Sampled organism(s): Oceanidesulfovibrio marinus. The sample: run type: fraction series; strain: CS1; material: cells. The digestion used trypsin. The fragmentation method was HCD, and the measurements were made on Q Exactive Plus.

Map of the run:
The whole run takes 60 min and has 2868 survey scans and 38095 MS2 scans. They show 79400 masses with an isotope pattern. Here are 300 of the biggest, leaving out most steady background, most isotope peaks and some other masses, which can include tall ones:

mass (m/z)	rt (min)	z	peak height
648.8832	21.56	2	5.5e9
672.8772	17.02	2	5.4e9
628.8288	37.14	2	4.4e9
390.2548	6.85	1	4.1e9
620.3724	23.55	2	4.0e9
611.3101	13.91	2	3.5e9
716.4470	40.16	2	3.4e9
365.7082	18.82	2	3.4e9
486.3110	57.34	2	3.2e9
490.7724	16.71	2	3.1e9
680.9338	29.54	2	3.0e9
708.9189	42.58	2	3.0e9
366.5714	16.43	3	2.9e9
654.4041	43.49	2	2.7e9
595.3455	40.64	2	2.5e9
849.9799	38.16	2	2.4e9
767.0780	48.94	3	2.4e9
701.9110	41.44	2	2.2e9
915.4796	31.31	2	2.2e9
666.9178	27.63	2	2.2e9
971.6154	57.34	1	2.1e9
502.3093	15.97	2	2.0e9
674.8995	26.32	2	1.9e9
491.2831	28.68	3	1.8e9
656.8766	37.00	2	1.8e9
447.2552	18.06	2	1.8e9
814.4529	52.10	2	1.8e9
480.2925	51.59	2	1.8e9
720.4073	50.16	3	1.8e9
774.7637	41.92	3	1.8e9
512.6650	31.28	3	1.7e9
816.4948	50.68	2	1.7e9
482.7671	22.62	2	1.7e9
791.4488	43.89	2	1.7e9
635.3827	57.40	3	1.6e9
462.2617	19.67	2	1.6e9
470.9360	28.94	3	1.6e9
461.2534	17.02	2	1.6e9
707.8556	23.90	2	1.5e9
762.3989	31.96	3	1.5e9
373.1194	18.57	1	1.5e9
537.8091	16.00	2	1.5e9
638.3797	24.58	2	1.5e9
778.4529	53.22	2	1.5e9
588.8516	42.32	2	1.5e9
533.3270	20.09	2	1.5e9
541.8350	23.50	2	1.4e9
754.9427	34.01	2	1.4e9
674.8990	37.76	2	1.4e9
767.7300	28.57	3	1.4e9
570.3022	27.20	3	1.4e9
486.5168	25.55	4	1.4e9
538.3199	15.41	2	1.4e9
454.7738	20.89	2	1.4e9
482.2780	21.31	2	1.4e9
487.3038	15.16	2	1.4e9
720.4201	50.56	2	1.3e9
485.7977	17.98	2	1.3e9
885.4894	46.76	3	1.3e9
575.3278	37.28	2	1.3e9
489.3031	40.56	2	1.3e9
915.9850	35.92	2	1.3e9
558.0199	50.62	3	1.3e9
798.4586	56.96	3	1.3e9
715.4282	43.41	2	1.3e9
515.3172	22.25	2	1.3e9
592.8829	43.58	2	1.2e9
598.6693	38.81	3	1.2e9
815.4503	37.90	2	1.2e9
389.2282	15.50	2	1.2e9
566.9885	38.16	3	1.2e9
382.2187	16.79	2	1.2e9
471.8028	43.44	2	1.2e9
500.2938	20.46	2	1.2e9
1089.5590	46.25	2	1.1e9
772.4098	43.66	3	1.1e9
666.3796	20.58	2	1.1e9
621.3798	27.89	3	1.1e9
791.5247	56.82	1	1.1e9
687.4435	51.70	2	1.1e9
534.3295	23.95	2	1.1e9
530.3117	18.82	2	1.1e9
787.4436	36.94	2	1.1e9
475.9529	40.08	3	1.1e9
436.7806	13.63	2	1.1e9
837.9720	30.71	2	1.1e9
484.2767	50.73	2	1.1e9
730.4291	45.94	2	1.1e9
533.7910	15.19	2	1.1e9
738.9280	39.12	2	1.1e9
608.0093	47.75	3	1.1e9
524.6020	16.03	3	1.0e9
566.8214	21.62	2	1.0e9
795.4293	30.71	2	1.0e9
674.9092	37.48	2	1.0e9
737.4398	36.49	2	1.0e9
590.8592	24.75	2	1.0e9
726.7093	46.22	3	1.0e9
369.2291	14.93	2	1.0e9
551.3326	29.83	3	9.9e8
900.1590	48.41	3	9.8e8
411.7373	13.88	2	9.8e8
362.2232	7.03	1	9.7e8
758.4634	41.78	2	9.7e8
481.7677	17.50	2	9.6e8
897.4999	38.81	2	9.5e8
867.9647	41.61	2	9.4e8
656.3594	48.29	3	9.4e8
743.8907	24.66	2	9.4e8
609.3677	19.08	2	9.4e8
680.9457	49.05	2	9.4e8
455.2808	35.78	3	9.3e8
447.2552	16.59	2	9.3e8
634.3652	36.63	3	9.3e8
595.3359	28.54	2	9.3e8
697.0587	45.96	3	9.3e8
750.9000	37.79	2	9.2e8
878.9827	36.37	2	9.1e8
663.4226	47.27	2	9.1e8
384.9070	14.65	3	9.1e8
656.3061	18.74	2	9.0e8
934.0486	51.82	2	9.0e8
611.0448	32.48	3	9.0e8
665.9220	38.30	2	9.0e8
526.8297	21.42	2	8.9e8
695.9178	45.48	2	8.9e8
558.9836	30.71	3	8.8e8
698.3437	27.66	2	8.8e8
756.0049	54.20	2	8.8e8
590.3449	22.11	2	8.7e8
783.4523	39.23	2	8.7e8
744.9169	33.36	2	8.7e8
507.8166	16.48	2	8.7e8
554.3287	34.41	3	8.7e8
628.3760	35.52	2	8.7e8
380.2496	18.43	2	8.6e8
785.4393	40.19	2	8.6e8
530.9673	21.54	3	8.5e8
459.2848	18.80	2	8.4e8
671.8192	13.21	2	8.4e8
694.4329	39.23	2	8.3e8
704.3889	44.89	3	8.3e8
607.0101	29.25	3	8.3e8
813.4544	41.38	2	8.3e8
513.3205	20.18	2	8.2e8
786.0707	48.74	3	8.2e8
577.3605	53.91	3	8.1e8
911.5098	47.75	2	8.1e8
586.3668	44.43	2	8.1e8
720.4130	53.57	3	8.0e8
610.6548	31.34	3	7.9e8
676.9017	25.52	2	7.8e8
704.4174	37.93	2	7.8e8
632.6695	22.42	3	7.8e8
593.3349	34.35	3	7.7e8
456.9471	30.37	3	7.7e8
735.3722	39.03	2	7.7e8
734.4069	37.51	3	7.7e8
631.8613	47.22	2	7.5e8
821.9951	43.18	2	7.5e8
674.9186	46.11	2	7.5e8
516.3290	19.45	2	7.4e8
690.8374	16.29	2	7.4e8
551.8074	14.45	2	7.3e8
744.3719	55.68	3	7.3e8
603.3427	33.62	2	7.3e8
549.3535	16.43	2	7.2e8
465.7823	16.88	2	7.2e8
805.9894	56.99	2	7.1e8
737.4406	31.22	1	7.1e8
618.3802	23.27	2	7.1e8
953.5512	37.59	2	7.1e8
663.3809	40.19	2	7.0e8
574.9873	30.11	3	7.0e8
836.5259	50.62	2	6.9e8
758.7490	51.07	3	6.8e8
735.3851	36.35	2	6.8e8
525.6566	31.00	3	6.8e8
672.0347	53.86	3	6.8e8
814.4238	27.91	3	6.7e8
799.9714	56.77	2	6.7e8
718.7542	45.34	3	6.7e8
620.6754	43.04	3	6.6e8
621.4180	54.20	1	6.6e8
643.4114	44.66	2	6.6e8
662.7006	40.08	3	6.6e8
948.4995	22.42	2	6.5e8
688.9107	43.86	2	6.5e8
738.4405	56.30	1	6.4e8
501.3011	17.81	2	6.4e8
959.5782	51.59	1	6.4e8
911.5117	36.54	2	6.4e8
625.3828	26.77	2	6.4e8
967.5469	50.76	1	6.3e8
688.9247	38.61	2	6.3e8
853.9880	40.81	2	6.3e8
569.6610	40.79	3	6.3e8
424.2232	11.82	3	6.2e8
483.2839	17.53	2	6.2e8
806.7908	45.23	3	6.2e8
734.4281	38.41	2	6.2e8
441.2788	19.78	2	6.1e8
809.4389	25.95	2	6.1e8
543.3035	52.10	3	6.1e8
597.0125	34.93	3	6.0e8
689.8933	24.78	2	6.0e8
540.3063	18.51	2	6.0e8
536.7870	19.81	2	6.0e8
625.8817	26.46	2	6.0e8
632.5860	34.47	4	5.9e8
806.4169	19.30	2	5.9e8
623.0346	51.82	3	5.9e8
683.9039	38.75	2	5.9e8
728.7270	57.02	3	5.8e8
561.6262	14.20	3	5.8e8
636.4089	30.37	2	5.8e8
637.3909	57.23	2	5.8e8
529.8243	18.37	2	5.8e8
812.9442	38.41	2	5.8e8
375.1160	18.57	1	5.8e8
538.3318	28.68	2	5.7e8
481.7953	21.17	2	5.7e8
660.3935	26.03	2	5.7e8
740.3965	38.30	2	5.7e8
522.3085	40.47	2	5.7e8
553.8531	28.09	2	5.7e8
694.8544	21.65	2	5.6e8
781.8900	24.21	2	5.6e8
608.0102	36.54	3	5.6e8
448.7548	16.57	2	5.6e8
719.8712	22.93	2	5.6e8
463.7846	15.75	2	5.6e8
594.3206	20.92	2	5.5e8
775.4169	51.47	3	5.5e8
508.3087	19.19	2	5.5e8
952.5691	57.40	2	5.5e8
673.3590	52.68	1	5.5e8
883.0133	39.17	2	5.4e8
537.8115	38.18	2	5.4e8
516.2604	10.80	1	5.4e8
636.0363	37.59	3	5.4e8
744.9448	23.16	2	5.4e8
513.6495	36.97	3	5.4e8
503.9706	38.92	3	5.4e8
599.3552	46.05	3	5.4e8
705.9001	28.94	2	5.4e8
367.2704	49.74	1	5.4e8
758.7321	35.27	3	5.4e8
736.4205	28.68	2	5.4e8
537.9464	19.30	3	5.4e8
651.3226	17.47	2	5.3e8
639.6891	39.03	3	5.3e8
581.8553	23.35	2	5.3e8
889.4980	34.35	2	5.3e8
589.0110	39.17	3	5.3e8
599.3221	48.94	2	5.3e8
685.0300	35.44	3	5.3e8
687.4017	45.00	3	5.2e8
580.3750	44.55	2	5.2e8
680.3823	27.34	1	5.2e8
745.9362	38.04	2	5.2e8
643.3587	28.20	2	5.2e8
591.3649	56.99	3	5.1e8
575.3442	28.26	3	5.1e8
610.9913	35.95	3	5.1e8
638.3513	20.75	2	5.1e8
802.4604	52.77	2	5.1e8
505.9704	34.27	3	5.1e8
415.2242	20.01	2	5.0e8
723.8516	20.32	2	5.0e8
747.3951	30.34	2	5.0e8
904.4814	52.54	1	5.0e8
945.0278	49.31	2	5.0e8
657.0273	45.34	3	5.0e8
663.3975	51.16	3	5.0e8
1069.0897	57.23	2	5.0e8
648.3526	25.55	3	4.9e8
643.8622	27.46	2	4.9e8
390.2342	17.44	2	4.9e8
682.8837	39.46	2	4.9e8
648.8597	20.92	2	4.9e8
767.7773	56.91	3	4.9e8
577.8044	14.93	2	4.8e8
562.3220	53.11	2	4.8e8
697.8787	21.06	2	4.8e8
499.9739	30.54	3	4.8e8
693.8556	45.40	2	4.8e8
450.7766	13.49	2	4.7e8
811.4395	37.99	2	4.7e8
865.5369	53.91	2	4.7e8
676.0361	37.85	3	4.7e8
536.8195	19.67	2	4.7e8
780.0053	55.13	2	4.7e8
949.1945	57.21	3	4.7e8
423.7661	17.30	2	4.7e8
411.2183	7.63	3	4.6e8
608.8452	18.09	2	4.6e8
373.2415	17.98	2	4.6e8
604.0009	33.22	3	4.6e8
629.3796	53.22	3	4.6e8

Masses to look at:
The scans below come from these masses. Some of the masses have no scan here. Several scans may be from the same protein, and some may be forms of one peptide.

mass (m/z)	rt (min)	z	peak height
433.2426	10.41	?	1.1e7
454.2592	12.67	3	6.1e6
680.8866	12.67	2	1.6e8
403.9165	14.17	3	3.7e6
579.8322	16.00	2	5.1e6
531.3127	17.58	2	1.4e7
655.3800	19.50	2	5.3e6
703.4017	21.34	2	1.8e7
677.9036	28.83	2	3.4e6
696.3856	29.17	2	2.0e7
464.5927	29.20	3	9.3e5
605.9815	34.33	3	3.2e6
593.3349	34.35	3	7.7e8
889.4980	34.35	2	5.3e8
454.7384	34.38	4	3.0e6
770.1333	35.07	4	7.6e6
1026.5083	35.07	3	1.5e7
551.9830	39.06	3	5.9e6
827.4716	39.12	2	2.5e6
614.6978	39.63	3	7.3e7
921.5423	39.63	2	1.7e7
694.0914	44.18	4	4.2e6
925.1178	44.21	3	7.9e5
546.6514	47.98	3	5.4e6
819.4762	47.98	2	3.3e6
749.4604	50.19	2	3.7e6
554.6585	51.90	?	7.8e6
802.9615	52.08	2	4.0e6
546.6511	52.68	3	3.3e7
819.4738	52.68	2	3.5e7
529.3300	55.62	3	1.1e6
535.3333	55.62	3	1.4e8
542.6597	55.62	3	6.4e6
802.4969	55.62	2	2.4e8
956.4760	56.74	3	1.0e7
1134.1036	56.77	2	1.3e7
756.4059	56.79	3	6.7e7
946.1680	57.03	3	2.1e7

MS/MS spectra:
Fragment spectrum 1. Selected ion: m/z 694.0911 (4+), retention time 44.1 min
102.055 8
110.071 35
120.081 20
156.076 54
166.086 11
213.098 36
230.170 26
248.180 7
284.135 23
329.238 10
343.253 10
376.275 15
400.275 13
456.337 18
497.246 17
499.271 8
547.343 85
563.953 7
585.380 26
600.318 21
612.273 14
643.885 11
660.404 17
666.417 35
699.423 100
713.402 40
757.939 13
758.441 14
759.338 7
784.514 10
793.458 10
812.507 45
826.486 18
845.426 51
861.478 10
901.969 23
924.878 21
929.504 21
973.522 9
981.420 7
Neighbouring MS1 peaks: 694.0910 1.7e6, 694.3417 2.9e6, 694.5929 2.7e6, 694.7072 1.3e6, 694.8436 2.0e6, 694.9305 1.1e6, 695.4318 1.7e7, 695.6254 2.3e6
Assignment: [TMT6plex]-LLENIIDEEQEHANHFDNVAGH (prob. 0.99)
Protein: Bacterioferritin (DQK91_16975, A0A6P1ZEG7)
Fragment matches:
699.423 b4
156.076 y1
812.507 b5
213.098 y2
110.071 H immonium
230.170 tag ion
585.380 b3
284.135 y3
924.878 y16²⁺
120.081 F immonium
456.337 b2
497.246 y5
612.273 y6
343.253 b1
784.514 a5
102.055 E immonium
759.338 y7
981.420 y17²⁺

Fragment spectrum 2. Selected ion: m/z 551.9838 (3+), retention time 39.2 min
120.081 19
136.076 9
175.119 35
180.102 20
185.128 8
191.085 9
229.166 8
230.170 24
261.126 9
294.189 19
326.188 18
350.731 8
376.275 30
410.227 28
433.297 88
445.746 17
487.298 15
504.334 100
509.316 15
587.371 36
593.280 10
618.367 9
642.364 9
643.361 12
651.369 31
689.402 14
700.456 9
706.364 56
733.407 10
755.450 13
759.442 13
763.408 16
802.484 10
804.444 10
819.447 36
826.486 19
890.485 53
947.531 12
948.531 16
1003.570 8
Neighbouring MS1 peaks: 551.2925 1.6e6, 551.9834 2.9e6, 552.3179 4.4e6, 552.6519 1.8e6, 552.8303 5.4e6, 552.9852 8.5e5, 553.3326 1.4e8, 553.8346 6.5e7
Assignment: [TMT6plex]-M[Oxidation]ESILALM[Oxidation]AGK[TMT6plex] (prob. 0.99)
Protein: Uncharacterized protein (E8L03_09630, A0ABX6NEY7)
Fragment matches:
504.334 y3
433.297 y2
706.364 b4
890.485 b6
587.371 y4-CH4SO
819.447 b5
651.369 y4
376.275 y1
230.170 tag ion
294.189 y4-CH4SO²⁺
826.486 b6-CH4SO
326.188 y4²⁺
755.450 b5-CH4SO
593.280 b3
642.364 b4-CH4SO
700.456 y5-CH4SO
261.126 internal LM[Oxidation]
1003.570 b7
185.128 internal LA

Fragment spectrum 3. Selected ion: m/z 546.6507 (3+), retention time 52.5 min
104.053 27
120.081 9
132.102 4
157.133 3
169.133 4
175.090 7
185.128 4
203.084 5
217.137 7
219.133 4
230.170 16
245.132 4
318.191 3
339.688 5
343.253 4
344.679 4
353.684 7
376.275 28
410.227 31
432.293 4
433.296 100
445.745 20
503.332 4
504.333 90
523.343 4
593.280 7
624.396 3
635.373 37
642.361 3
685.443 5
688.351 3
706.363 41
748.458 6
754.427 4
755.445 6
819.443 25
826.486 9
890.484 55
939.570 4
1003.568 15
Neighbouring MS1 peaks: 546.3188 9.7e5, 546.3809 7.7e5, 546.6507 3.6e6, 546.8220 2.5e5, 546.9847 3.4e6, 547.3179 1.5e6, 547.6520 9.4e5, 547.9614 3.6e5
Compared with scan 2, this peptide measures about 16.00 Da lighter. Recurring here: that scan's b3, b4, b5, b6, b7, y1, y2 and y3. Shifted by that mass, divided by the ion's charge: that scan's y4 to 635.373, y4²⁺ to 318.191.
Assignment: [TMT6plex]-M[Oxidation]ESILALMAGK[TMT6plex] (prob. 0.99)
Protein: Uncharacterized protein (E8L03_09630, A0ABX6NEY7)
Fragment matches:
433.296 y2
504.333 y3
890.484 b6
706.363 b4
635.373 y4
376.275 y1
104.053 M immonium
819.443 b5
230.170 tag ion
1003.568 b7
826.486 b6-CH4SO
593.280 b3
175.090 internal MA-CO
217.137 internal LM-CO
755.445 b5-CH4SO
748.458 y5
203.084 internal MA
245.132 internal LM
185.128 internal LA
939.570 b7-CH4SO
318.191 y4²⁺
642.361 b4-CH4SO
157.133 internal LA-CO
688.351 b4-H2O

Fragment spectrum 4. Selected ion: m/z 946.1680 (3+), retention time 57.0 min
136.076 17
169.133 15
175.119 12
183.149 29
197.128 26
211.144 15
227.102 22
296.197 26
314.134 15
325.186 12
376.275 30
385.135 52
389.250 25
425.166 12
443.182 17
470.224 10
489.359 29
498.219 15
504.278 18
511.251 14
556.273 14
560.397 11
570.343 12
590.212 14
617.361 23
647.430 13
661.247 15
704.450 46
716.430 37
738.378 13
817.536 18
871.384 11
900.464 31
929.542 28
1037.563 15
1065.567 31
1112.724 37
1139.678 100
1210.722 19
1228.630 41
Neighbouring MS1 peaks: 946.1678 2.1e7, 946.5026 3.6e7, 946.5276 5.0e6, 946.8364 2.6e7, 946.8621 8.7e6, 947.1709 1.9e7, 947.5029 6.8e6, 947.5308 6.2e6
Assignment: LGGDNVSIAPIPESEM[Oxidation]APINVVLDTLR (prob. 0.90)
Protein: Uncharacterized protein (E8L03_09630, A0ABX6NEY7)
Fragment matches:
1139.678 y10
716.430 y6
900.464 y16²⁺
929.542 y8
389.250 y3
617.361 y5
1210.722 y11
504.278 y4
1037.563 b11
661.247 internal PESEM[Oxidation]A
314.134 internal PES
590.212 internal PESEM[Oxidation]
556.273 b6
738.378 b8-H2O
175.119 y1
570.343 y10²⁺
325.186 internal PIN

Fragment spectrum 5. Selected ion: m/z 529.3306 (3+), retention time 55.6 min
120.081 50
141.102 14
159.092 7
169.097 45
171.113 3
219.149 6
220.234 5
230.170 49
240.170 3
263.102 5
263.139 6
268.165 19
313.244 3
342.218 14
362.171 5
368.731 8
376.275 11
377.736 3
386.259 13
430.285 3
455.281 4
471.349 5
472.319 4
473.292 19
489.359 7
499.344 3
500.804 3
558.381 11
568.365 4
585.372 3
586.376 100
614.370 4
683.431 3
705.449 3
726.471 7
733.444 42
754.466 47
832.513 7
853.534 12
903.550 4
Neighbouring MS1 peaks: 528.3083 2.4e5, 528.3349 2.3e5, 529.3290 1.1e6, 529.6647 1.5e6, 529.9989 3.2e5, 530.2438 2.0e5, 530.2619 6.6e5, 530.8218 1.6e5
Assignment: [TMT6plex]-GVSLPAVFD[Dehydrated]LK[TMT6plex] (prob. 0.80); anything else (prob. 0.20)
Protein: Molybdate ABC transporter substrate-binding protein (modA, A0A6P1ZBT7), if the peptide is right
Fragment matches:
586.376 b4
120.081 F immonium
230.170 tag ion
754.466 b6
169.097 internal PA
733.444 y4
268.165 internal PAV
473.292 b3
141.102 internal PA-CO
386.259 b2
853.534 b7
558.381 a4
376.275 y1
832.513 y5
489.359 y2
726.471 a6
471.349 y2-H2O
568.365 b4-H2O
455.281 b3-H2O
903.550 y6
171.113 internal AV
683.431 b5
500.804 y7²⁺

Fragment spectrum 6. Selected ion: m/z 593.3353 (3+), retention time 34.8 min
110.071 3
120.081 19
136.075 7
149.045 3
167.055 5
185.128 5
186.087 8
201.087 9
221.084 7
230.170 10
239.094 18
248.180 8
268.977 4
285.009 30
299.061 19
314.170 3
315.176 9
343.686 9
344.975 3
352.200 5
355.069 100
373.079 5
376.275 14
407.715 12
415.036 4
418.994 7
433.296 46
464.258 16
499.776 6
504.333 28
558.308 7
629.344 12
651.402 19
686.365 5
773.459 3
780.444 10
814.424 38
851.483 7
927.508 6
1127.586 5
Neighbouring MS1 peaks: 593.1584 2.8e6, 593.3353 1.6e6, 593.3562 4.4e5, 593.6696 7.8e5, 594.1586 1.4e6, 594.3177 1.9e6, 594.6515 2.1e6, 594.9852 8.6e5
Assignment: [TMT6plex]-AEQAGQIAEFAGK[TMT6plex] (prob. 0.99)
Protein: Uncharacterized protein (E8L03_09630, A0ABX6NEY7)
Fragment matches:
433.296 y2
814.424 b6
504.333 y3
651.402 y4
120.081 F immonium
376.275 y1
629.344 b4
230.170 tag ion
780.444 y5
201.087 internal AE
186.087 internal GQ
558.308 b3
851.483 y6
927.508 b7
686.365 b5
1127.586 b9
185.128 internal IA
314.170 internal IAE

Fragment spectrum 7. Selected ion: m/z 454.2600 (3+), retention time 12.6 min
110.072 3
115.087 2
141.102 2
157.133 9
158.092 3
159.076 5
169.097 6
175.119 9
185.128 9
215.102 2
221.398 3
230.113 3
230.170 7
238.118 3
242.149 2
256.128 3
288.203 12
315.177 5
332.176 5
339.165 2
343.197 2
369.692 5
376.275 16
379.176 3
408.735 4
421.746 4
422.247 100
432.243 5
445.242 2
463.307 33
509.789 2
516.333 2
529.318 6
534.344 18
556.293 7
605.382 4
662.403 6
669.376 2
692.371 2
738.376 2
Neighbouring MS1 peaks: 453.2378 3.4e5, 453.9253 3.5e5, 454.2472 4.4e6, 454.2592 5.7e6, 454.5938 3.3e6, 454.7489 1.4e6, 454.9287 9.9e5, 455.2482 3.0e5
Assignment: IAGTPASTGAASK[TMT6plex] (prob. 0.99)
Protein: Bacterioferritin (DQK91_16975, A0A6P1ZEG7)
Fragment matches:
463.307 y2
534.344 y3
376.275 y1
185.128 b2
157.133 a2
230.170 tag ion
662.403 y5
169.097 internal PA
159.076 internal GT
605.382 y4
256.128 internal GTP
230.113 internal AGT
238.118 internal GTP-H2O
141.102 internal PA-CO
738.376 b9-H2O
343.197 b4
516.333 y3-H2O
509.789 y9²⁺
242.149 b3

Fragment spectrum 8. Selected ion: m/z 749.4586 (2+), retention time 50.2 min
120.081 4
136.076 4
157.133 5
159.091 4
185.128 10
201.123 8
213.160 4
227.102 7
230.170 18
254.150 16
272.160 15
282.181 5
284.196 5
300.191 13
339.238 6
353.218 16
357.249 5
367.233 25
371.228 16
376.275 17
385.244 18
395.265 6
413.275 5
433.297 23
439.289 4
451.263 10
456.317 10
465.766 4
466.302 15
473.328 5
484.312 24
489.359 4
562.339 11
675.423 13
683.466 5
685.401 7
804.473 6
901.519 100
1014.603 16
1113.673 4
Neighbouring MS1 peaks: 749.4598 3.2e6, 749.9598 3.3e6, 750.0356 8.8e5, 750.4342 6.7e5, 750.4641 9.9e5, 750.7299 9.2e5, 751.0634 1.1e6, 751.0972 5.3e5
Assignment: no peptide assigned

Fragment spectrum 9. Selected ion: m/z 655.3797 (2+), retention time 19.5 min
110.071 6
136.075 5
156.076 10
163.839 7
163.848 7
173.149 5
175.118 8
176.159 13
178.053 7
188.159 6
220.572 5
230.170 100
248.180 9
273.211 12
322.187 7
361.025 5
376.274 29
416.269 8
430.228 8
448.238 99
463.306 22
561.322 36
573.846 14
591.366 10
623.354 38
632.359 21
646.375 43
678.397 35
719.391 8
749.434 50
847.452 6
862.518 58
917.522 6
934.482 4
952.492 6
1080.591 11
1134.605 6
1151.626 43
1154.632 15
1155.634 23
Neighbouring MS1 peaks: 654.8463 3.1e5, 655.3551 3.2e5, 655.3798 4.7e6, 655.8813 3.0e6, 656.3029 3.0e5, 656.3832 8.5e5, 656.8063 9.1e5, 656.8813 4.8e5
Assignment: [TMT6plex]-W[Dioxidation]IASQSK[TMT6plex] (prob. 0.90)
Protein: Uncharacterized protein (E8L03_09630, A0ABX6NEY7)
Fragment matches:
230.170 tag ion
448.238 b1
862.518 y6
749.434 y5
646.375 p-H2O²⁺
561.322 b2
678.397 y4
376.274 y1
463.306 y2
632.359 b3
591.366 y3
719.391 b4
847.452 b5
934.482 b6

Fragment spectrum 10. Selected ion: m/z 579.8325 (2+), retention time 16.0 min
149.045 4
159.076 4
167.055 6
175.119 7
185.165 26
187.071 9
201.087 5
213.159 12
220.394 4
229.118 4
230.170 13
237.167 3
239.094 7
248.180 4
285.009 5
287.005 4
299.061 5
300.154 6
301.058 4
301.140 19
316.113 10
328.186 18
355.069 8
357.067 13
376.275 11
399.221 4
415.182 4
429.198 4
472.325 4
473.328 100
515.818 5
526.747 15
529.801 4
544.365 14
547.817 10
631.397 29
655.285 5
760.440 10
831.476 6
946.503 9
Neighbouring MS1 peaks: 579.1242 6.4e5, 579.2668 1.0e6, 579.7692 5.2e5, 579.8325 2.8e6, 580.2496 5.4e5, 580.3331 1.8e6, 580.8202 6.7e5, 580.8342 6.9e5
Assignment: VLDAESAPK[TMT6plex] (prob. 0.99)
Protein: Molybdate ABC transporter substrate-binding protein (modA, A0A6P1ZBT7)
Fragment matches:
473.328 y2
631.397 y4
185.165 a2
328.186 b3
544.365 y3
230.170 tag ion
213.159 b2
376.275 y1
316.113 internal DAE
760.440 y5
946.503 y7
187.071 internal DA
300.154 internal LDA
831.476 y6
201.087 internal AE
229.118 internal LD
159.076 internal SA
399.221 b4
429.198 internal LDAE

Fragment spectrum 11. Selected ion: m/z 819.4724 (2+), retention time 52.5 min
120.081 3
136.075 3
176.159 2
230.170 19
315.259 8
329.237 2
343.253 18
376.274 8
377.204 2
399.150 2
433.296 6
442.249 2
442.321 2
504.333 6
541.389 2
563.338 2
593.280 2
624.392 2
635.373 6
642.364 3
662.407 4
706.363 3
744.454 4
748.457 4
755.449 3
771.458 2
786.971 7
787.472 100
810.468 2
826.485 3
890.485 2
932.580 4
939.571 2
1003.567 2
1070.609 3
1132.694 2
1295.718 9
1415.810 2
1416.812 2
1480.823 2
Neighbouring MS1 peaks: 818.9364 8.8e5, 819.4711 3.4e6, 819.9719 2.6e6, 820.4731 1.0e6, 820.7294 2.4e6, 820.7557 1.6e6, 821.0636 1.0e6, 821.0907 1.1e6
Same neutral mass as scan 3, at another charge and at about the same time. Shared peaks include scan 3's b4, b6, b7, y1, y2, y3, y4 and y5.
Assignment: [TMT6plex]-M[Oxidation]ESILALMAGK[TMT6plex] (prob. 0.99)
Protein: Uncharacterized protein (E8L03_09630, A0ABX6NEY7)
Fragment matches:
787.472 p-CH4SO²⁺
230.170 tag ion
376.274 y1
504.333 y3
635.373 y4
433.296 y2
932.580 y7
748.457 y5
706.363 b4
755.449 b5-CH4SO
826.485 b6-CH4SO
642.364 b4-CH4SO
1070.609 b8-CH4SO
890.485 b6
939.571 b7-CH4SO
377.204 b1
593.280 b3
1132.694 y9
442.249 b2-CH4SO
810.468 p-H2O²⁺
1003.567 b7

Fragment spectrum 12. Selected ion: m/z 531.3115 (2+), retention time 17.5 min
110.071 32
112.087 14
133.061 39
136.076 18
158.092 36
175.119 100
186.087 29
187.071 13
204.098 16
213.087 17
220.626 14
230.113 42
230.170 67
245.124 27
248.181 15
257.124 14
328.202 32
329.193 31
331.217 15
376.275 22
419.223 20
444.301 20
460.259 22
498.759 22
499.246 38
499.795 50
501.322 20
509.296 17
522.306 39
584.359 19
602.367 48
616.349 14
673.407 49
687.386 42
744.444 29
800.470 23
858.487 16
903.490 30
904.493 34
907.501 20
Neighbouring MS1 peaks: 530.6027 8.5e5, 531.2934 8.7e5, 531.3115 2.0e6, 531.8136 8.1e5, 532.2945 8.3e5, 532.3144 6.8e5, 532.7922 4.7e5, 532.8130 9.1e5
Assignment: [TMT6plex]-TEVGALSR (prob. 0.99)
Protein: Microcin ABC transporter permease (DQK91_13135, A0A6P1ZID1)
Fragment matches:
175.119 y1
230.170 tag ion
602.367 y6
687.386 b5
522.306 p-H2O²⁺
158.092 y1-NH3
245.124 y2-NH3
800.470 b6
460.259 b2
331.217 b1
616.349 b4
112.087 R-NH3 immonium

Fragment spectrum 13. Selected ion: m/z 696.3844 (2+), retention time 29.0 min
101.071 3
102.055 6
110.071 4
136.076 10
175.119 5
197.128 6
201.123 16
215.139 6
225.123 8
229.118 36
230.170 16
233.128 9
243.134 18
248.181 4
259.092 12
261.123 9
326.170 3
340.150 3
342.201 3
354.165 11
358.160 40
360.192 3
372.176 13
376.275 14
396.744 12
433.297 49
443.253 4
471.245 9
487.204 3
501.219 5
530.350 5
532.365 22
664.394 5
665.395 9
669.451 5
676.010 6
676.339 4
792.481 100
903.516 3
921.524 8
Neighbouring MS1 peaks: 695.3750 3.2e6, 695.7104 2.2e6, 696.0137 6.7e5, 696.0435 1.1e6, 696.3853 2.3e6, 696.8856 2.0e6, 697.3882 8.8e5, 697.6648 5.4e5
Assignment: VEELEPYVGK[TMT6plex] (prob. 0.99)
Protein: Uncharacterized protein (E8L03_09630, A0ABX6NEY7)
Fragment matches:
792.481 y5
433.297 y2
358.160 b3
229.118 b2
532.365 y3
243.134 internal EL
230.170 tag ion
201.123 a2
376.275 y1
372.176 internal EEL
259.092 internal EE
396.744 y5²⁺
354.165 internal EEL-H2O
136.076 Y immonium
261.123 internal PY
471.245 b4
233.128 internal PY-CO
921.524 y6
225.123 internal EL-H2O
215.139 internal EL-CO
102.055 E immonium
501.219 internal EELE
443.253 a4
340.150 b3-H2O
903.516 y6-H2O
360.192 internal PYV

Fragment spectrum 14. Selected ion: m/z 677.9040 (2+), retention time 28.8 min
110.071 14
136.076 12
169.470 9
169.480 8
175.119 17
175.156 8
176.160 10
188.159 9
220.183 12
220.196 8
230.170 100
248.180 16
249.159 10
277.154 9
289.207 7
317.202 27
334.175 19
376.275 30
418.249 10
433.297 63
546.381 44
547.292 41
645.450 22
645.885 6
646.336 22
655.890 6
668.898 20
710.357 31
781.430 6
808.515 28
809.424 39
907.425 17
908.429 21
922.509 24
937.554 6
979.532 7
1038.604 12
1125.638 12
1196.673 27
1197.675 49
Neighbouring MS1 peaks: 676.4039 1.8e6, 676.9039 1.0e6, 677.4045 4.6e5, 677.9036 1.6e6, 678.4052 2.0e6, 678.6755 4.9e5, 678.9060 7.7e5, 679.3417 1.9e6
Assignment: [TMT6plex]-STEYVIGK[TMT6plex] (prob. 0.99)
Protein: Molybdate ABC transporter substrate-binding protein (modA, A0A6P1ZBT7)
Fragment matches:
230.170 tag ion
433.297 y2
546.381 y3
547.292 b3
809.424 b5
710.357 b4
376.275 y1
808.515 y5
317.202 b1
922.509 b6
645.450 y4
668.898 p-H2O²⁺
1038.604 y7
136.076 Y immonium
418.249 b2
979.532 b7
289.207 a1
937.554 y6
781.430 a5

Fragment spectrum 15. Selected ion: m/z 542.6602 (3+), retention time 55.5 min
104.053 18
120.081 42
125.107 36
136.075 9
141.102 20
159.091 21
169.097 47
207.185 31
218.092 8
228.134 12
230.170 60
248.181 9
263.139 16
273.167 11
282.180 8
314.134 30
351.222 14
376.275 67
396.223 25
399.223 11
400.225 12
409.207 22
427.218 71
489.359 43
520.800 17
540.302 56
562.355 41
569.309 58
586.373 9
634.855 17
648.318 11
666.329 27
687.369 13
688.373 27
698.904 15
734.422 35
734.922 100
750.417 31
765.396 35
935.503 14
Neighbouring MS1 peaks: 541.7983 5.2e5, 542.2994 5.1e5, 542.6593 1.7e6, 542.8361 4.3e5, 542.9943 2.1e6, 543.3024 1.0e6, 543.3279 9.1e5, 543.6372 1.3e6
Assignment: [TMT6plex]-GVSLPAVFDLK[TMT6plex] + a sodium ion in place of a proton (+21.982 Da) (site open) (prob. 0.35); anything else (prob. 0.65)
Protein: Molybdate ABC transporter substrate-binding protein (modA, A0A6P1ZBT7), if the peptide is right
Fragment matches:
376.275 y1
230.170 tag ion
489.359 y2
120.081 F immonium
520.800 y7²⁺
586.373 b4

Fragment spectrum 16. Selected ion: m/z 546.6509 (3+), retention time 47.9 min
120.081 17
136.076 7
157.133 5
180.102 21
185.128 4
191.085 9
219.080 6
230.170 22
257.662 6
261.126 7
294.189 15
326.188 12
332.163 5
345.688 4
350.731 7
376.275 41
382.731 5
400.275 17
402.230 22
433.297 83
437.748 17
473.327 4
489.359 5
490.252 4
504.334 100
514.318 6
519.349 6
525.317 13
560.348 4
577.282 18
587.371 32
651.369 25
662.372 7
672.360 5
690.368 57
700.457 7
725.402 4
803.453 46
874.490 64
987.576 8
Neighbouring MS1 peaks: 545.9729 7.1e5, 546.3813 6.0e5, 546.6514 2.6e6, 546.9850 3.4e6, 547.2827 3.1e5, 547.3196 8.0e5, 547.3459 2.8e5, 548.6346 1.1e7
Same precursor as scan 3, but 5 min earlier. A modification may sit on another residue here, which would move the fragments between the two sites. Shared peaks include that scan's y1, y2 and y3.
Assignment: [TMT6plex]-MESILALM[Oxidation]AGK[TMT6plex] (prob. 0.99)
Protein: Uncharacterized protein (E8L03_09630, A0ABX6NEY7)
Fragment matches:
504.334 y3
433.297 y2
874.490 b6
690.368 b4
803.453 b5
376.275 y1
587.371 y4-CH4SO
651.369 y4
230.170 tag ion
577.282 b3
294.189 y4-CH4SO²⁺
525.317 p-CH4SO³⁺
326.188 y4²⁺
191.085 internal M[Oxidation]A-CO
987.576 b7
261.126 internal LM[Oxidation]
662.372 a4
700.457 y5-CH4SO
350.731 y5-CH4SO²⁺
219.080 internal M[Oxidation]A
332.163 internal ALM[Oxidation]
672.360 b4-H2O
382.731 y5²⁺
157.133 internal LA-CO
185.128 internal LA
490.252 b2

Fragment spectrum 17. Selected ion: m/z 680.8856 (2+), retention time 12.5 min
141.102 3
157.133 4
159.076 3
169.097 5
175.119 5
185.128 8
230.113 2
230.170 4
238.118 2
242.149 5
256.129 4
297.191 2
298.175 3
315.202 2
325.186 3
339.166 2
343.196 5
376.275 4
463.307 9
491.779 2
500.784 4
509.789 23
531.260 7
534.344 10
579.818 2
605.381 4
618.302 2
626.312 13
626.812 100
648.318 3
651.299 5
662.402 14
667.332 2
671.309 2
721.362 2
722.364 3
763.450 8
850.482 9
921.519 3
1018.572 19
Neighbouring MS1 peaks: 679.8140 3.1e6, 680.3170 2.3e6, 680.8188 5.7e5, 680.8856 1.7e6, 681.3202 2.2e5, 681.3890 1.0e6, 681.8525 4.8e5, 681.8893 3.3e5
Same neutral mass as scan 7, in a different charge state and at about the same time. Shared peaks include that scan's b3, b4, y1, y2, y3, y4, y5 and y9²⁺.
Assignment: IAGTPASTGAASK[TMT6plex] (prob. 0.99)
Protein: Bacterioferritin (DQK91_16975, A0A6P1ZEG7)
Fragment matches:
509.789 y9²⁺
1018.572 y9
662.402 y5
534.344 y3
850.482 y7
463.307 y2
185.128 b2
763.450 y6
343.196 b4
242.149 b3
169.097 internal PA
256.129 internal GTP
376.275 y1
605.381 y4
230.170 tag ion
157.133 a2
500.784 y9-H2O²⁺
921.519 y8
325.186 b4-H2O
159.076 internal GT
141.102 internal PA-CO
230.113 internal AGT
315.202 a4
238.118 internal GTP-H2O
579.818 y11-H2O²⁺

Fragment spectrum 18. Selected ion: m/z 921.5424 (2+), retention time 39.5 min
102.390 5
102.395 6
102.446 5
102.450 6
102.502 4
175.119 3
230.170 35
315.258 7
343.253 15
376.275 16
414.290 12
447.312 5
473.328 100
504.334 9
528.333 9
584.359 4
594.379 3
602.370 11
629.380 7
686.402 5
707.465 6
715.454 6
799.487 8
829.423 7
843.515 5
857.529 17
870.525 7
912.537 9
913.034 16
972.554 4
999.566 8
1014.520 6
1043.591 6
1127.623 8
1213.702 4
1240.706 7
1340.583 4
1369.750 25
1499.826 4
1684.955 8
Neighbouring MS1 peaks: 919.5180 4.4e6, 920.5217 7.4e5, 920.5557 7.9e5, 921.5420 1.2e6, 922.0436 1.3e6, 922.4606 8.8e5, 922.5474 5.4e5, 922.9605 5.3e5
Assignment: [TMT6plex]-LANTGLAEQLEPK[TMT6plex] (prob. 0.99)
Protein: Molybdate ABC transporter substrate-binding protein (modA, A0A6P1ZBT7)
Fragment matches:
473.328 y2
230.170 tag ion
1369.750 b11
913.034 p-NH3²⁺
376.275 y1
343.253 b1
414.290 b2
602.370 y3
528.333 b3
912.537 p-H2O²⁺
799.487 b6
1127.623 b9
999.566 b8
629.380 b4
315.258 a1
870.525 b7
1240.706 b10
715.454 y4
1043.591 y7
686.402 b5
843.515 y5
1499.826 y12
972.554 y6
584.359 y3-H2O
1213.702 y9

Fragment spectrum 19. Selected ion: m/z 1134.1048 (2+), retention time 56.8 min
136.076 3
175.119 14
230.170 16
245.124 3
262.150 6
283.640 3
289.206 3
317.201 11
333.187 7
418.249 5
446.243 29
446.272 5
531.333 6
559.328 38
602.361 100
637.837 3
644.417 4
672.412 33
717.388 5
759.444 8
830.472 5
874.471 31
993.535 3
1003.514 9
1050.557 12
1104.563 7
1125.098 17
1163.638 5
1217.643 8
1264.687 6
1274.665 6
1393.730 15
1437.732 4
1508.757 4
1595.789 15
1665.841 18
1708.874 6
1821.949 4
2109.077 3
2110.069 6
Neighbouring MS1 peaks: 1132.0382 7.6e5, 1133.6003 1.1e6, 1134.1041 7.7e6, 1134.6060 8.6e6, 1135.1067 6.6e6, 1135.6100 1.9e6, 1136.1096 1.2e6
Assignment: [TMT6plex]-SELISDETLGYLDGVLASR (prob. 0.99)
Protein: YnbE family lipoprotein (E8L03_02085, A0ABX6NDG0)
Fragment matches:
602.361 y6
559.328 b3
672.412 b4
874.471 b6
446.243 b2
1665.841 b13
1125.098 p-H2O²⁺
230.170 tag ion
1595.789 y15
1393.730 y13
175.119 y1
1050.557 y10
317.201 b1
1003.514 b7
759.444 b5
1217.643 b9
1104.563 b8
333.187 y3
1264.687 y12
262.150 y2
1274.665 b10
1708.874 y16
531.333 a3
717.388 y7
446.272 y4
418.249 a2
830.472 y8
1163.638 y11
1437.732 b11
644.417 a4
1508.757 y14
993.535 y9
136.076 Y immonium
289.206 a1
245.124 y2-NH3

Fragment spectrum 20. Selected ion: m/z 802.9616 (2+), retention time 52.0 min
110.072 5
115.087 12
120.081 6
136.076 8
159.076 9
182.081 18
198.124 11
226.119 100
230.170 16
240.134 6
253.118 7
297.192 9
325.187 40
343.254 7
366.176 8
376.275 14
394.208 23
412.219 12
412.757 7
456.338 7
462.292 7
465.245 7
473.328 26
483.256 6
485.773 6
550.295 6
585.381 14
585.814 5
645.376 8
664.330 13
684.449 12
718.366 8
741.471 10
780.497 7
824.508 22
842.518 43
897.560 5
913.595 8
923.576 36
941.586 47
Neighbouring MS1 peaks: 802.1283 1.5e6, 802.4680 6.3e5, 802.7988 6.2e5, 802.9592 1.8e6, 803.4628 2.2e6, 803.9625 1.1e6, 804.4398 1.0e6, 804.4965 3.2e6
Assignment: [TMT6plex]-LIEVGTVPQVSAY (prob. 0.99)
Protein: Molybdate ABC transporter substrate-binding protein (modA, A0A6P1ZBT7)
Fragment matches:
941.586 b7
842.518 b6
325.187 internal VPQ
923.576 b7-H2O
824.508 b6-H2O
182.081 y1
230.170 tag ion
585.381 b3
664.330 y6
684.449 b4
412.219 internal PQVS
741.471 b5
913.595 a7
136.076 Y immonium
253.118 y2
343.254 b1
456.338 b2
483.256 internal PQVSA

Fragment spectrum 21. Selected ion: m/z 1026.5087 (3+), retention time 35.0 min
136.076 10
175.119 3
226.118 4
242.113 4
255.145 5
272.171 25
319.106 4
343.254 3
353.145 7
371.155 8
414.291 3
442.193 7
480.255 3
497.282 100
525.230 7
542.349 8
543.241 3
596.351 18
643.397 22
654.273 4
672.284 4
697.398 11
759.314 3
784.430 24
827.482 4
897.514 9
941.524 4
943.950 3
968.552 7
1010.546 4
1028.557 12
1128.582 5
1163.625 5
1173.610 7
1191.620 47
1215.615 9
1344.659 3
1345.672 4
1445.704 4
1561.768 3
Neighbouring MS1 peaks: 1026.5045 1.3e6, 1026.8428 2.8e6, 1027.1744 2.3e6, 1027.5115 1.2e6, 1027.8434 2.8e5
Assignment: [TMT6plex]-LAQTPSGGSYPGSEATESC[Carbamidomethyl]ALSTVPQPR (prob. 0.99)
Protein: YnbE family lipoprotein (E8L03_02085, A0ABX6NDG0)
Fragment matches:
497.282 y4
1191.620 b10
272.171 y2
784.430 y7
643.397 b4
596.351 y5
1028.557 b9
697.398 y6
136.076 Y immonium
897.514 y8
1215.615 y11
371.155 internal PGSE
542.349 b3
1173.610 b10-H2O
968.552 y9
442.193 internal PGSEA
255.145 y2-NH3
1128.582 y10
1163.625 a10
827.482 b6
1010.546 b9-H2O
319.106 internal SC[Carbamidomethyl]A
941.524 b8
242.113 internal PSG
1345.672 y12 iso1
226.118 internal PQ
1445.704 y13
943.950 y18²⁺
1344.659 y12
175.119 y1
543.241 internal PGSEAT
1561.768 b14
414.291 b2
343.254 b1
480.255 y4-NH3

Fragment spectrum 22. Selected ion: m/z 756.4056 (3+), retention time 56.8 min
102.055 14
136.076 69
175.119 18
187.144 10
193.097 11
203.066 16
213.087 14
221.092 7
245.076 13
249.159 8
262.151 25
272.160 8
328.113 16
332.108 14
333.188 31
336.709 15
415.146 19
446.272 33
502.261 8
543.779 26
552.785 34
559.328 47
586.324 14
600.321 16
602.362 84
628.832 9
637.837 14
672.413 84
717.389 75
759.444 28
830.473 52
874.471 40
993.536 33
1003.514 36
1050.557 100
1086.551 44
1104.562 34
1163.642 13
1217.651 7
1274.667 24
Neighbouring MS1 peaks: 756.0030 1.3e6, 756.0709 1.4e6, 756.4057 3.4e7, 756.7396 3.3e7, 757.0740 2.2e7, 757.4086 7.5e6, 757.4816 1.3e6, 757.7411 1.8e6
Same neutral mass as scan 19, in a different charge state and at about the same time. Recurring here: scan 19's y3, y4, y6, y7, y8, y9, y10 and y11.
Assignment: [TMT6plex]-SELISDETLGYLDGVLASR (prob. 0.99)
Protein: YnbE family lipoprotein (E8L03_02085, A0ABX6NDG0)
Fragment matches:
1050.557 y10
602.362 y6
672.413 b4
717.389 y7
136.076 Y immonium
830.473 y8
559.328 b3
1086.551 b8-H2O
874.471 b6
1003.514 b7
1104.562 b8
446.272 y4
993.536 y9
333.188 y3
759.444 b5
262.151 y2
1274.667 b10
175.119 y1
203.066 internal SD
332.108 internal SDE
102.055 E immonium
1163.642 y11
245.076 internal DE
193.097 internal GY-CO
272.160 internal TLG
1217.651 b9
221.092 internal GY

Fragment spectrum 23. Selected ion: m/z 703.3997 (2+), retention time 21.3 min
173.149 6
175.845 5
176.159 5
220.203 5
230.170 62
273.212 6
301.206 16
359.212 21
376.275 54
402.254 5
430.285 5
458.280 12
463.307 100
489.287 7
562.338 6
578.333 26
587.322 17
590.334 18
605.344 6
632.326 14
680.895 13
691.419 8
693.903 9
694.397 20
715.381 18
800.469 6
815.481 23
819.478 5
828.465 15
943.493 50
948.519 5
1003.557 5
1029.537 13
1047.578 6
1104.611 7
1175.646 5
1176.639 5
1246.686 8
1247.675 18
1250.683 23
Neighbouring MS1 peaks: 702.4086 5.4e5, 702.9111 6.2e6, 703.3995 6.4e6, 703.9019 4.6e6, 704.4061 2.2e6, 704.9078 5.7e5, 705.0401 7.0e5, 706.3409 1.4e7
Assignment: [TMT6plex]-EVEQLN[Deamidated]SK[TMT6plex] (prob. 0.99)
Protein: Uncharacterized protein (E8L03_09630, A0ABX6NEY7)
Fragment matches:
463.307 y2
230.170 tag ion
376.275 y1
943.493 b6
578.333 y3
359.212 b1
694.397 p-H2O²⁺
715.381 b4
587.322 b3
828.465 b5
458.280 b2
691.419 y4
1047.578 y7
800.469 a5
819.478 y5
948.519 y6
430.285 a2

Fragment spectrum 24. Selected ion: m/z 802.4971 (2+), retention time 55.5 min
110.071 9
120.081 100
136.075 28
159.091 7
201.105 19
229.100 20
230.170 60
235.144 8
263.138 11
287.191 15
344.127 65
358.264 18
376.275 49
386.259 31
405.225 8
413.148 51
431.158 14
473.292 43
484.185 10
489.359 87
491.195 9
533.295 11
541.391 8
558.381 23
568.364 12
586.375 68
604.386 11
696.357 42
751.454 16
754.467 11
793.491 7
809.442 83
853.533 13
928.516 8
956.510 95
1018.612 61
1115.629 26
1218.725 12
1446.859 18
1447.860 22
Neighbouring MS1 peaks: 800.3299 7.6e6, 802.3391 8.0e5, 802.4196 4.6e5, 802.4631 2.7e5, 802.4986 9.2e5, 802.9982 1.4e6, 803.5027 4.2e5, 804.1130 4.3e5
Assignment: [TMT6plex]-GVSLPAVFDLK[TMT6plex] (prob. 0.99)
Protein: Molybdate ABC transporter substrate-binding protein (modA, A0A6P1ZBT7)
Fragment matches:
120.081 F immonium
489.359 y2
586.375 b4
1018.612 y7
230.170 tag ion
376.275 y1
473.292 b3
386.259 b2
1115.629 b9
558.381 a4
358.264 a2
751.454 y4
287.191 b1
853.533 b7
1218.725 y9
568.364 b4-H2O
754.467 b6
604.386 y3
793.491 p-H2O²⁺

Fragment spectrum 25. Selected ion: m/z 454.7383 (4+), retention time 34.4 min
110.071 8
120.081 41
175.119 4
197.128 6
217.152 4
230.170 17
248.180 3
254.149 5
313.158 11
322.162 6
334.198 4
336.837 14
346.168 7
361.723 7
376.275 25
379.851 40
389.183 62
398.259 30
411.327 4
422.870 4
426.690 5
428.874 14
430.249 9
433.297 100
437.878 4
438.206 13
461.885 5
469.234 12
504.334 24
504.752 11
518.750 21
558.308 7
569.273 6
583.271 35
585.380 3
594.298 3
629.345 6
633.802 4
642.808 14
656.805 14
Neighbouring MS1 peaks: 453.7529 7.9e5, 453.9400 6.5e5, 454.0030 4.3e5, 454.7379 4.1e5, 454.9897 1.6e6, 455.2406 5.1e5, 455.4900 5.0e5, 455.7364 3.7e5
Relative to scan 6, this peptide measures about 37.94 Da heavier. The peaks in common include that scan's b3, b4, y1, y2 and y3.
Assignment: [TMT6plex]-AEQAGQIAEFAGK[TMT6plex] with a calcium ion in place of two protons (+37.947 Da); the site is not settled (prob. 0.90)
Protein: Uncharacterized protein (E8L03_09630, A0ABX6NEY7)
Fragment matches:
433.297 y2
120.081 F immonium
376.275 y1
504.334 y3
230.170 tag ion
430.249 b2
558.308 b3
629.345 b4
217.152 y2²⁺
594.298 y9²⁺

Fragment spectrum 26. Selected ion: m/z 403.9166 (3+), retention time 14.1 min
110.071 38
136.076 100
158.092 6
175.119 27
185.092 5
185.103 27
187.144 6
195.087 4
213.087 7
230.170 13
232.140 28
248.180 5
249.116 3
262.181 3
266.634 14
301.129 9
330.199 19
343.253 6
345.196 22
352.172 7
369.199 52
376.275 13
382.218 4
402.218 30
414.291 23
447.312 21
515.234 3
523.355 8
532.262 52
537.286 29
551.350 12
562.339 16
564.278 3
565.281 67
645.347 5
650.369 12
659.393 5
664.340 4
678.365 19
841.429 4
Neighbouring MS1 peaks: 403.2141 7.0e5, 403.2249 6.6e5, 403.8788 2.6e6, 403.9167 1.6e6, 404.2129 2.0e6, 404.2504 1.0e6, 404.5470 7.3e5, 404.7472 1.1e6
Assignment: [TMT6plex]-IAHPDAK[TMT6plex] (prob. 0.99)
Protein: Molybdate ABC transporter substrate-binding protein (modA, A0A6P1ZBT7)
Fragment matches:
110.071 H immonium
414.291 b2
447.312 y2
330.199 y4²⁺
562.339 y3
376.275 y1
230.170 tag ion
551.350 b3
523.355 a3
343.253 b1
659.393 y4
382.218 b5²⁺

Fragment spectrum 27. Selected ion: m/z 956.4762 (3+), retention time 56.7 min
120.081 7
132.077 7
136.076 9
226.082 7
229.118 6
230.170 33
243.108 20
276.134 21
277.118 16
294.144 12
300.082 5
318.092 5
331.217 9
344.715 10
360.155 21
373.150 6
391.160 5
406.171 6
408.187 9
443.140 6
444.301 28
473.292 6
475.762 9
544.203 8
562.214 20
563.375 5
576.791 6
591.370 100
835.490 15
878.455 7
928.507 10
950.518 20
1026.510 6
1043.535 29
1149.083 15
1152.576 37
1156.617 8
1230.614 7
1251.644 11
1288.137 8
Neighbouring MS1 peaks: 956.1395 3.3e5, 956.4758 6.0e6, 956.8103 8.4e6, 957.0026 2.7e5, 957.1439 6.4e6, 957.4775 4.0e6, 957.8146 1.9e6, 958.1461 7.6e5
Assignment: [TMT6plex]-TIFPFDSDVEDDTIDK[TMT6plex]YNQF (prob. 0.99)
Protein: Bacterioferritin (DQK91_16975, A0A6P1ZEG7)
Fragment matches:
591.370 b3
1152.576 b8
230.170 tag ion
1043.535 y6
444.301 b2
276.134 y2-H2O
360.155 internal PFD
950.518 b6
562.214 internal PFDSD
243.108 internal NQ
277.118 y2-NH3
1149.083 b16²⁺
835.490 b5
294.144 y2
1251.644 b9
928.507 y5
136.076 Y immonium
331.217 b1
408.187 y3
1156.617 y7
120.081 F immonium
1230.614 b17²⁺
1026.510 y6-NH3
229.118 internal VE
473.292 internal DK[TMT6plex]
406.171 internal YNQ
318.092 internal DSD
563.375 a3
391.160 y3-NH3
300.082 internal DSD-H2O

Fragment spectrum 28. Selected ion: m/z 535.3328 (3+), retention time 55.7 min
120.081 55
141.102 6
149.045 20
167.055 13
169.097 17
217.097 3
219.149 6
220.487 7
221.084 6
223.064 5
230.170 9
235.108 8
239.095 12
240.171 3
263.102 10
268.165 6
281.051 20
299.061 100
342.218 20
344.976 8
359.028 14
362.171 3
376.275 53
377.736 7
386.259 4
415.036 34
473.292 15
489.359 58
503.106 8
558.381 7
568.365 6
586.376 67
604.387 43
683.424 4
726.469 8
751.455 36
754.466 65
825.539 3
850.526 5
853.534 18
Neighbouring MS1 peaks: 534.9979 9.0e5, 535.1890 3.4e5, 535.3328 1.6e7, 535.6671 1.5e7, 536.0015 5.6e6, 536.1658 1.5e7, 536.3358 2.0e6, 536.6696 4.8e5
The same neutral mass as scan 24, in a different charge state and at about the same time. Recurring here: scan 24's b3, b4, b6, b7, y1, y2, y3 and y4.
Assignment: [TMT6plex]-GVSLPAVFDLK[TMT6plex] (prob. 0.99)
Protein: Molybdate ABC transporter substrate-binding protein (modA, A0A6P1ZBT7)
Fragment matches:
586.376 b4
754.466 b6
489.359 y2
120.081 F immonium
376.275 y1
604.387 y3
751.455 y4
853.534 b7
169.097 internal PA
473.292 b3
263.102 internal FD
230.170 tag ion
726.469 a6
235.108 internal FD-CO
558.381 a4
268.165 internal PAV
568.365 b4-H2O
141.102 internal PA-CO
850.526 y5
683.424 b5
386.259 b2
362.171 internal VFD
825.539 a7

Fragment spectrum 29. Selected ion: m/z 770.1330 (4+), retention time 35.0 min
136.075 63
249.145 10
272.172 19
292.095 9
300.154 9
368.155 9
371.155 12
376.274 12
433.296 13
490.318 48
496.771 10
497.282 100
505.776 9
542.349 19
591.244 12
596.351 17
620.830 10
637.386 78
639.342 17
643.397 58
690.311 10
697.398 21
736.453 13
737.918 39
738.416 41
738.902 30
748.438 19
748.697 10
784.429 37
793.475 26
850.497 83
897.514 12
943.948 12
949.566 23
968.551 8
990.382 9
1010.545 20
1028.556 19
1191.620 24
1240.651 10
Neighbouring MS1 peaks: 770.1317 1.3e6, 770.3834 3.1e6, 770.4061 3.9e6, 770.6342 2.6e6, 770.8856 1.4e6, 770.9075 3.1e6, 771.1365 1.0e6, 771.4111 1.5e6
The same neutral mass as scan 21, at another charge and at about the same time. Recurring here: scan 21's y2, y4, y5, y6, y7, y8, y9 and y18²⁺.
Assignment: [TMT6plex]-LAQTPSGGSYPGSEATESC[Carbamidomethyl]ALSTVPQPR (prob. 0.90)
Protein: YnbE family lipoprotein (E8L03_02085, A0ABX6NDG0)
Fragment matches:
497.282 y4
136.075 Y immonium
643.397 b4
784.429 y7
1191.620 b10
697.398 y6
1010.545 b9-H2O
1028.556 b9
542.349 b3
272.172 y2
596.351 y5
897.514 y8
943.948 y18²⁺
371.155 internal PGSE
249.145 y4²⁺
968.551 y9

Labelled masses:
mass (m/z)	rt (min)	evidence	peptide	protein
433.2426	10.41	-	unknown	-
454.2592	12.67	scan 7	IAGTPASTGAASK[TMT6plex]	Bacterioferritin (A0A6P1ZEG7)
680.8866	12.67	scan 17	IAGTPASTGAASK[TMT6plex]	Bacterioferritin (A0A6P1ZEG7)
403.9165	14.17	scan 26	[TMT6plex]-IAHPDAK[TMT6plex]	modA
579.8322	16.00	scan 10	VLDAESAPK[TMT6plex]	modA
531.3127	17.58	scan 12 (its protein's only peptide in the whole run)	[TMT6plex]-TEVGALSR	Microcin ABC transporter permease (A0A6P1ZID1) (rests on one peptide)
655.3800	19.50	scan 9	[TMT6plex]-W[Dioxidation]IASQSK[TMT6plex]	Uncharacterized protein (A0ABX6NEY7)
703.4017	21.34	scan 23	[TMT6plex]-EVEQLN[Deamidated]SK[TMT6plex]	Uncharacterized protein (A0ABX6NEY7)
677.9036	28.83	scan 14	[TMT6plex]-STEYVIGK[TMT6plex]	modA
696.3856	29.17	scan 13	VEELEPYVGK[TMT6plex]	Uncharacterized protein (A0ABX6NEY7)
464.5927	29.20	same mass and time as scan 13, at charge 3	VEELEPYVGK[TMT6plex]	Uncharacterized protein (A0ABX6NEY7)
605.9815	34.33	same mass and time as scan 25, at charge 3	[TMT6plex]-AEQAGQIAEFAGK[TMT6plex] with a calcium ion in place of two protons (+37.947 Da); the site is not settled	Uncharacterized protein (A0ABX6NEY7)
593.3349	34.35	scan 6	[TMT6plex]-AEQAGQIAEFAGK[TMT6plex]	Uncharacterized protein (A0ABX6NEY7)
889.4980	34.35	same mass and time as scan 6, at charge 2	[TMT6plex]-AEQAGQIAEFAGK[TMT6plex]	Uncharacterized protein (A0ABX6NEY7)
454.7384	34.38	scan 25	[TMT6plex]-AEQAGQIAEFAGK[TMT6plex] and a calcium ion in place of two protons (+37.947 Da), position not fixed by the fragments	Uncharacterized protein (A0ABX6NEY7)
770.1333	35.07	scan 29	[TMT6plex]-LAQTPSGGSYPGSEATESC[Carbamidomethyl]ALSTVPQPR	YnbE family lipoprotein (A0ABX6NDG0)
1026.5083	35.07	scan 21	[TMT6plex]-LAQTPSGGSYPGSEATESC[Carbamidomethyl]ALSTVPQPR	YnbE family lipoprotein (A0ABX6NDG0)
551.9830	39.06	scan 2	[TMT6plex]-M[Oxidation]ESILALM[Oxidation]AGK[TMT6plex]	Uncharacterized protein (A0ABX6NEY7)
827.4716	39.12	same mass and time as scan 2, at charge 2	[TMT6plex]-M[Oxidation]ESILALM[Oxidation]AGK[TMT6plex]	Uncharacterized protein (A0ABX6NEY7)
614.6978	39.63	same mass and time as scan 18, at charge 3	[TMT6plex]-LANTGLAEQLEPK[TMT6plex]	modA
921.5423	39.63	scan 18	[TMT6plex]-LANTGLAEQLEPK[TMT6plex]	modA
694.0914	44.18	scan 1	[TMT6plex]-LLENIIDEEQEHANHFDNVAGH	Bacterioferritin (A0A6P1ZEG7)
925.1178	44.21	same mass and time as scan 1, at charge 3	[TMT6plex]-LLENIIDEEQEHANHFDNVAGH	Bacterioferritin (A0A6P1ZEG7)
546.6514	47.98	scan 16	[TMT6plex]-MESILALM[Oxidation]AGK[TMT6plex]	Uncharacterized protein (A0ABX6NEY7)
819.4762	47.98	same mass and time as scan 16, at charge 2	[TMT6plex]-MESILALM[Oxidation]AGK[TMT6plex]	Uncharacterized protein (A0ABX6NEY7)
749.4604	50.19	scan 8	unknown	-
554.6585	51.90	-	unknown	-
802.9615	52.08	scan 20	[TMT6plex]-LIEVGTVPQVSAY	modA
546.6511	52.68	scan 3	[TMT6plex]-M[Oxidation]ESILALMAGK[TMT6plex]	Uncharacterized protein (A0ABX6NEY7)
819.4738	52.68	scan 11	[TMT6plex]-M[Oxidation]ESILALMAGK[TMT6plex]	Uncharacterized protein (A0ABX6NEY7)
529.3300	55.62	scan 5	[TMT6plex]-GVSLPAVFD[Dehydrated]LK[TMT6plex] (uncertain)	modA, if the peptide is right
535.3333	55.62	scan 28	[TMT6plex]-GVSLPAVFDLK[TMT6plex]	modA
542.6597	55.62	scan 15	[TMT6plex]-GVSLPAVFDLK[TMT6plex] with a sodium ion in place of a proton (+21.982 Da); the site is not settled (only a guess)	modA, if the peptide is right
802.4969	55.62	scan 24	[TMT6plex]-GVSLPAVFDLK[TMT6plex]	modA
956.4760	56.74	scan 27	[TMT6plex]-TIFPFDSDVEDDTIDK[TMT6plex]YNQF	Bacterioferritin (A0A6P1ZEG7)
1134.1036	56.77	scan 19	[TMT6plex]-SELISDETLGYLDGVLASR	YnbE family lipoprotein (A0ABX6NDG0)
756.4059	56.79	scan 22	[TMT6plex]-SELISDETLGYLDGVLASR	YnbE family lipoprotein (A0ABX6NDG0)
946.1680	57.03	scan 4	LGGDNVSIAPIPESEM[Oxidation]APINVVLDTLR	Uncharacterized protein (A0ABX6NEY7)

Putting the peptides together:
- Scans 1, 7, 17 and 27: 3 peptides of Bacterioferritin (DQK91_16975, A0A6P1ZEG7). These scans cover residues 88-107, 122-143 and 155-167 of its 176 residues.
- Scans 2, 3, 4, 6, 9, 11, 13, 16, 23 and 25: 6 peptides of Uncharacterized protein (E8L03_09630, A0ABX6NEY7). These scans cover residues 11-21, 75-81, 83-109, 129-138, 145-152 and 161-173 of its 247 residues.
- Scans 10, 14, 18, 20, 24, 26 and 28: 6 peptides of Molybdate ABC transporter substrate-binding protein (modA, A0A6P1ZBT7). These scans cover residues 92-99, 109-128, 138-144 and 156-181 of its 255 residues. Scans 5 and 15 may belong here too.
- Scans 19, 21, 22 and 29: 2 peptides of YnbE family lipoprotein (E8L03_02085, A0ABX6NDG0). These scans cover residues 67-113 of its 223 residues.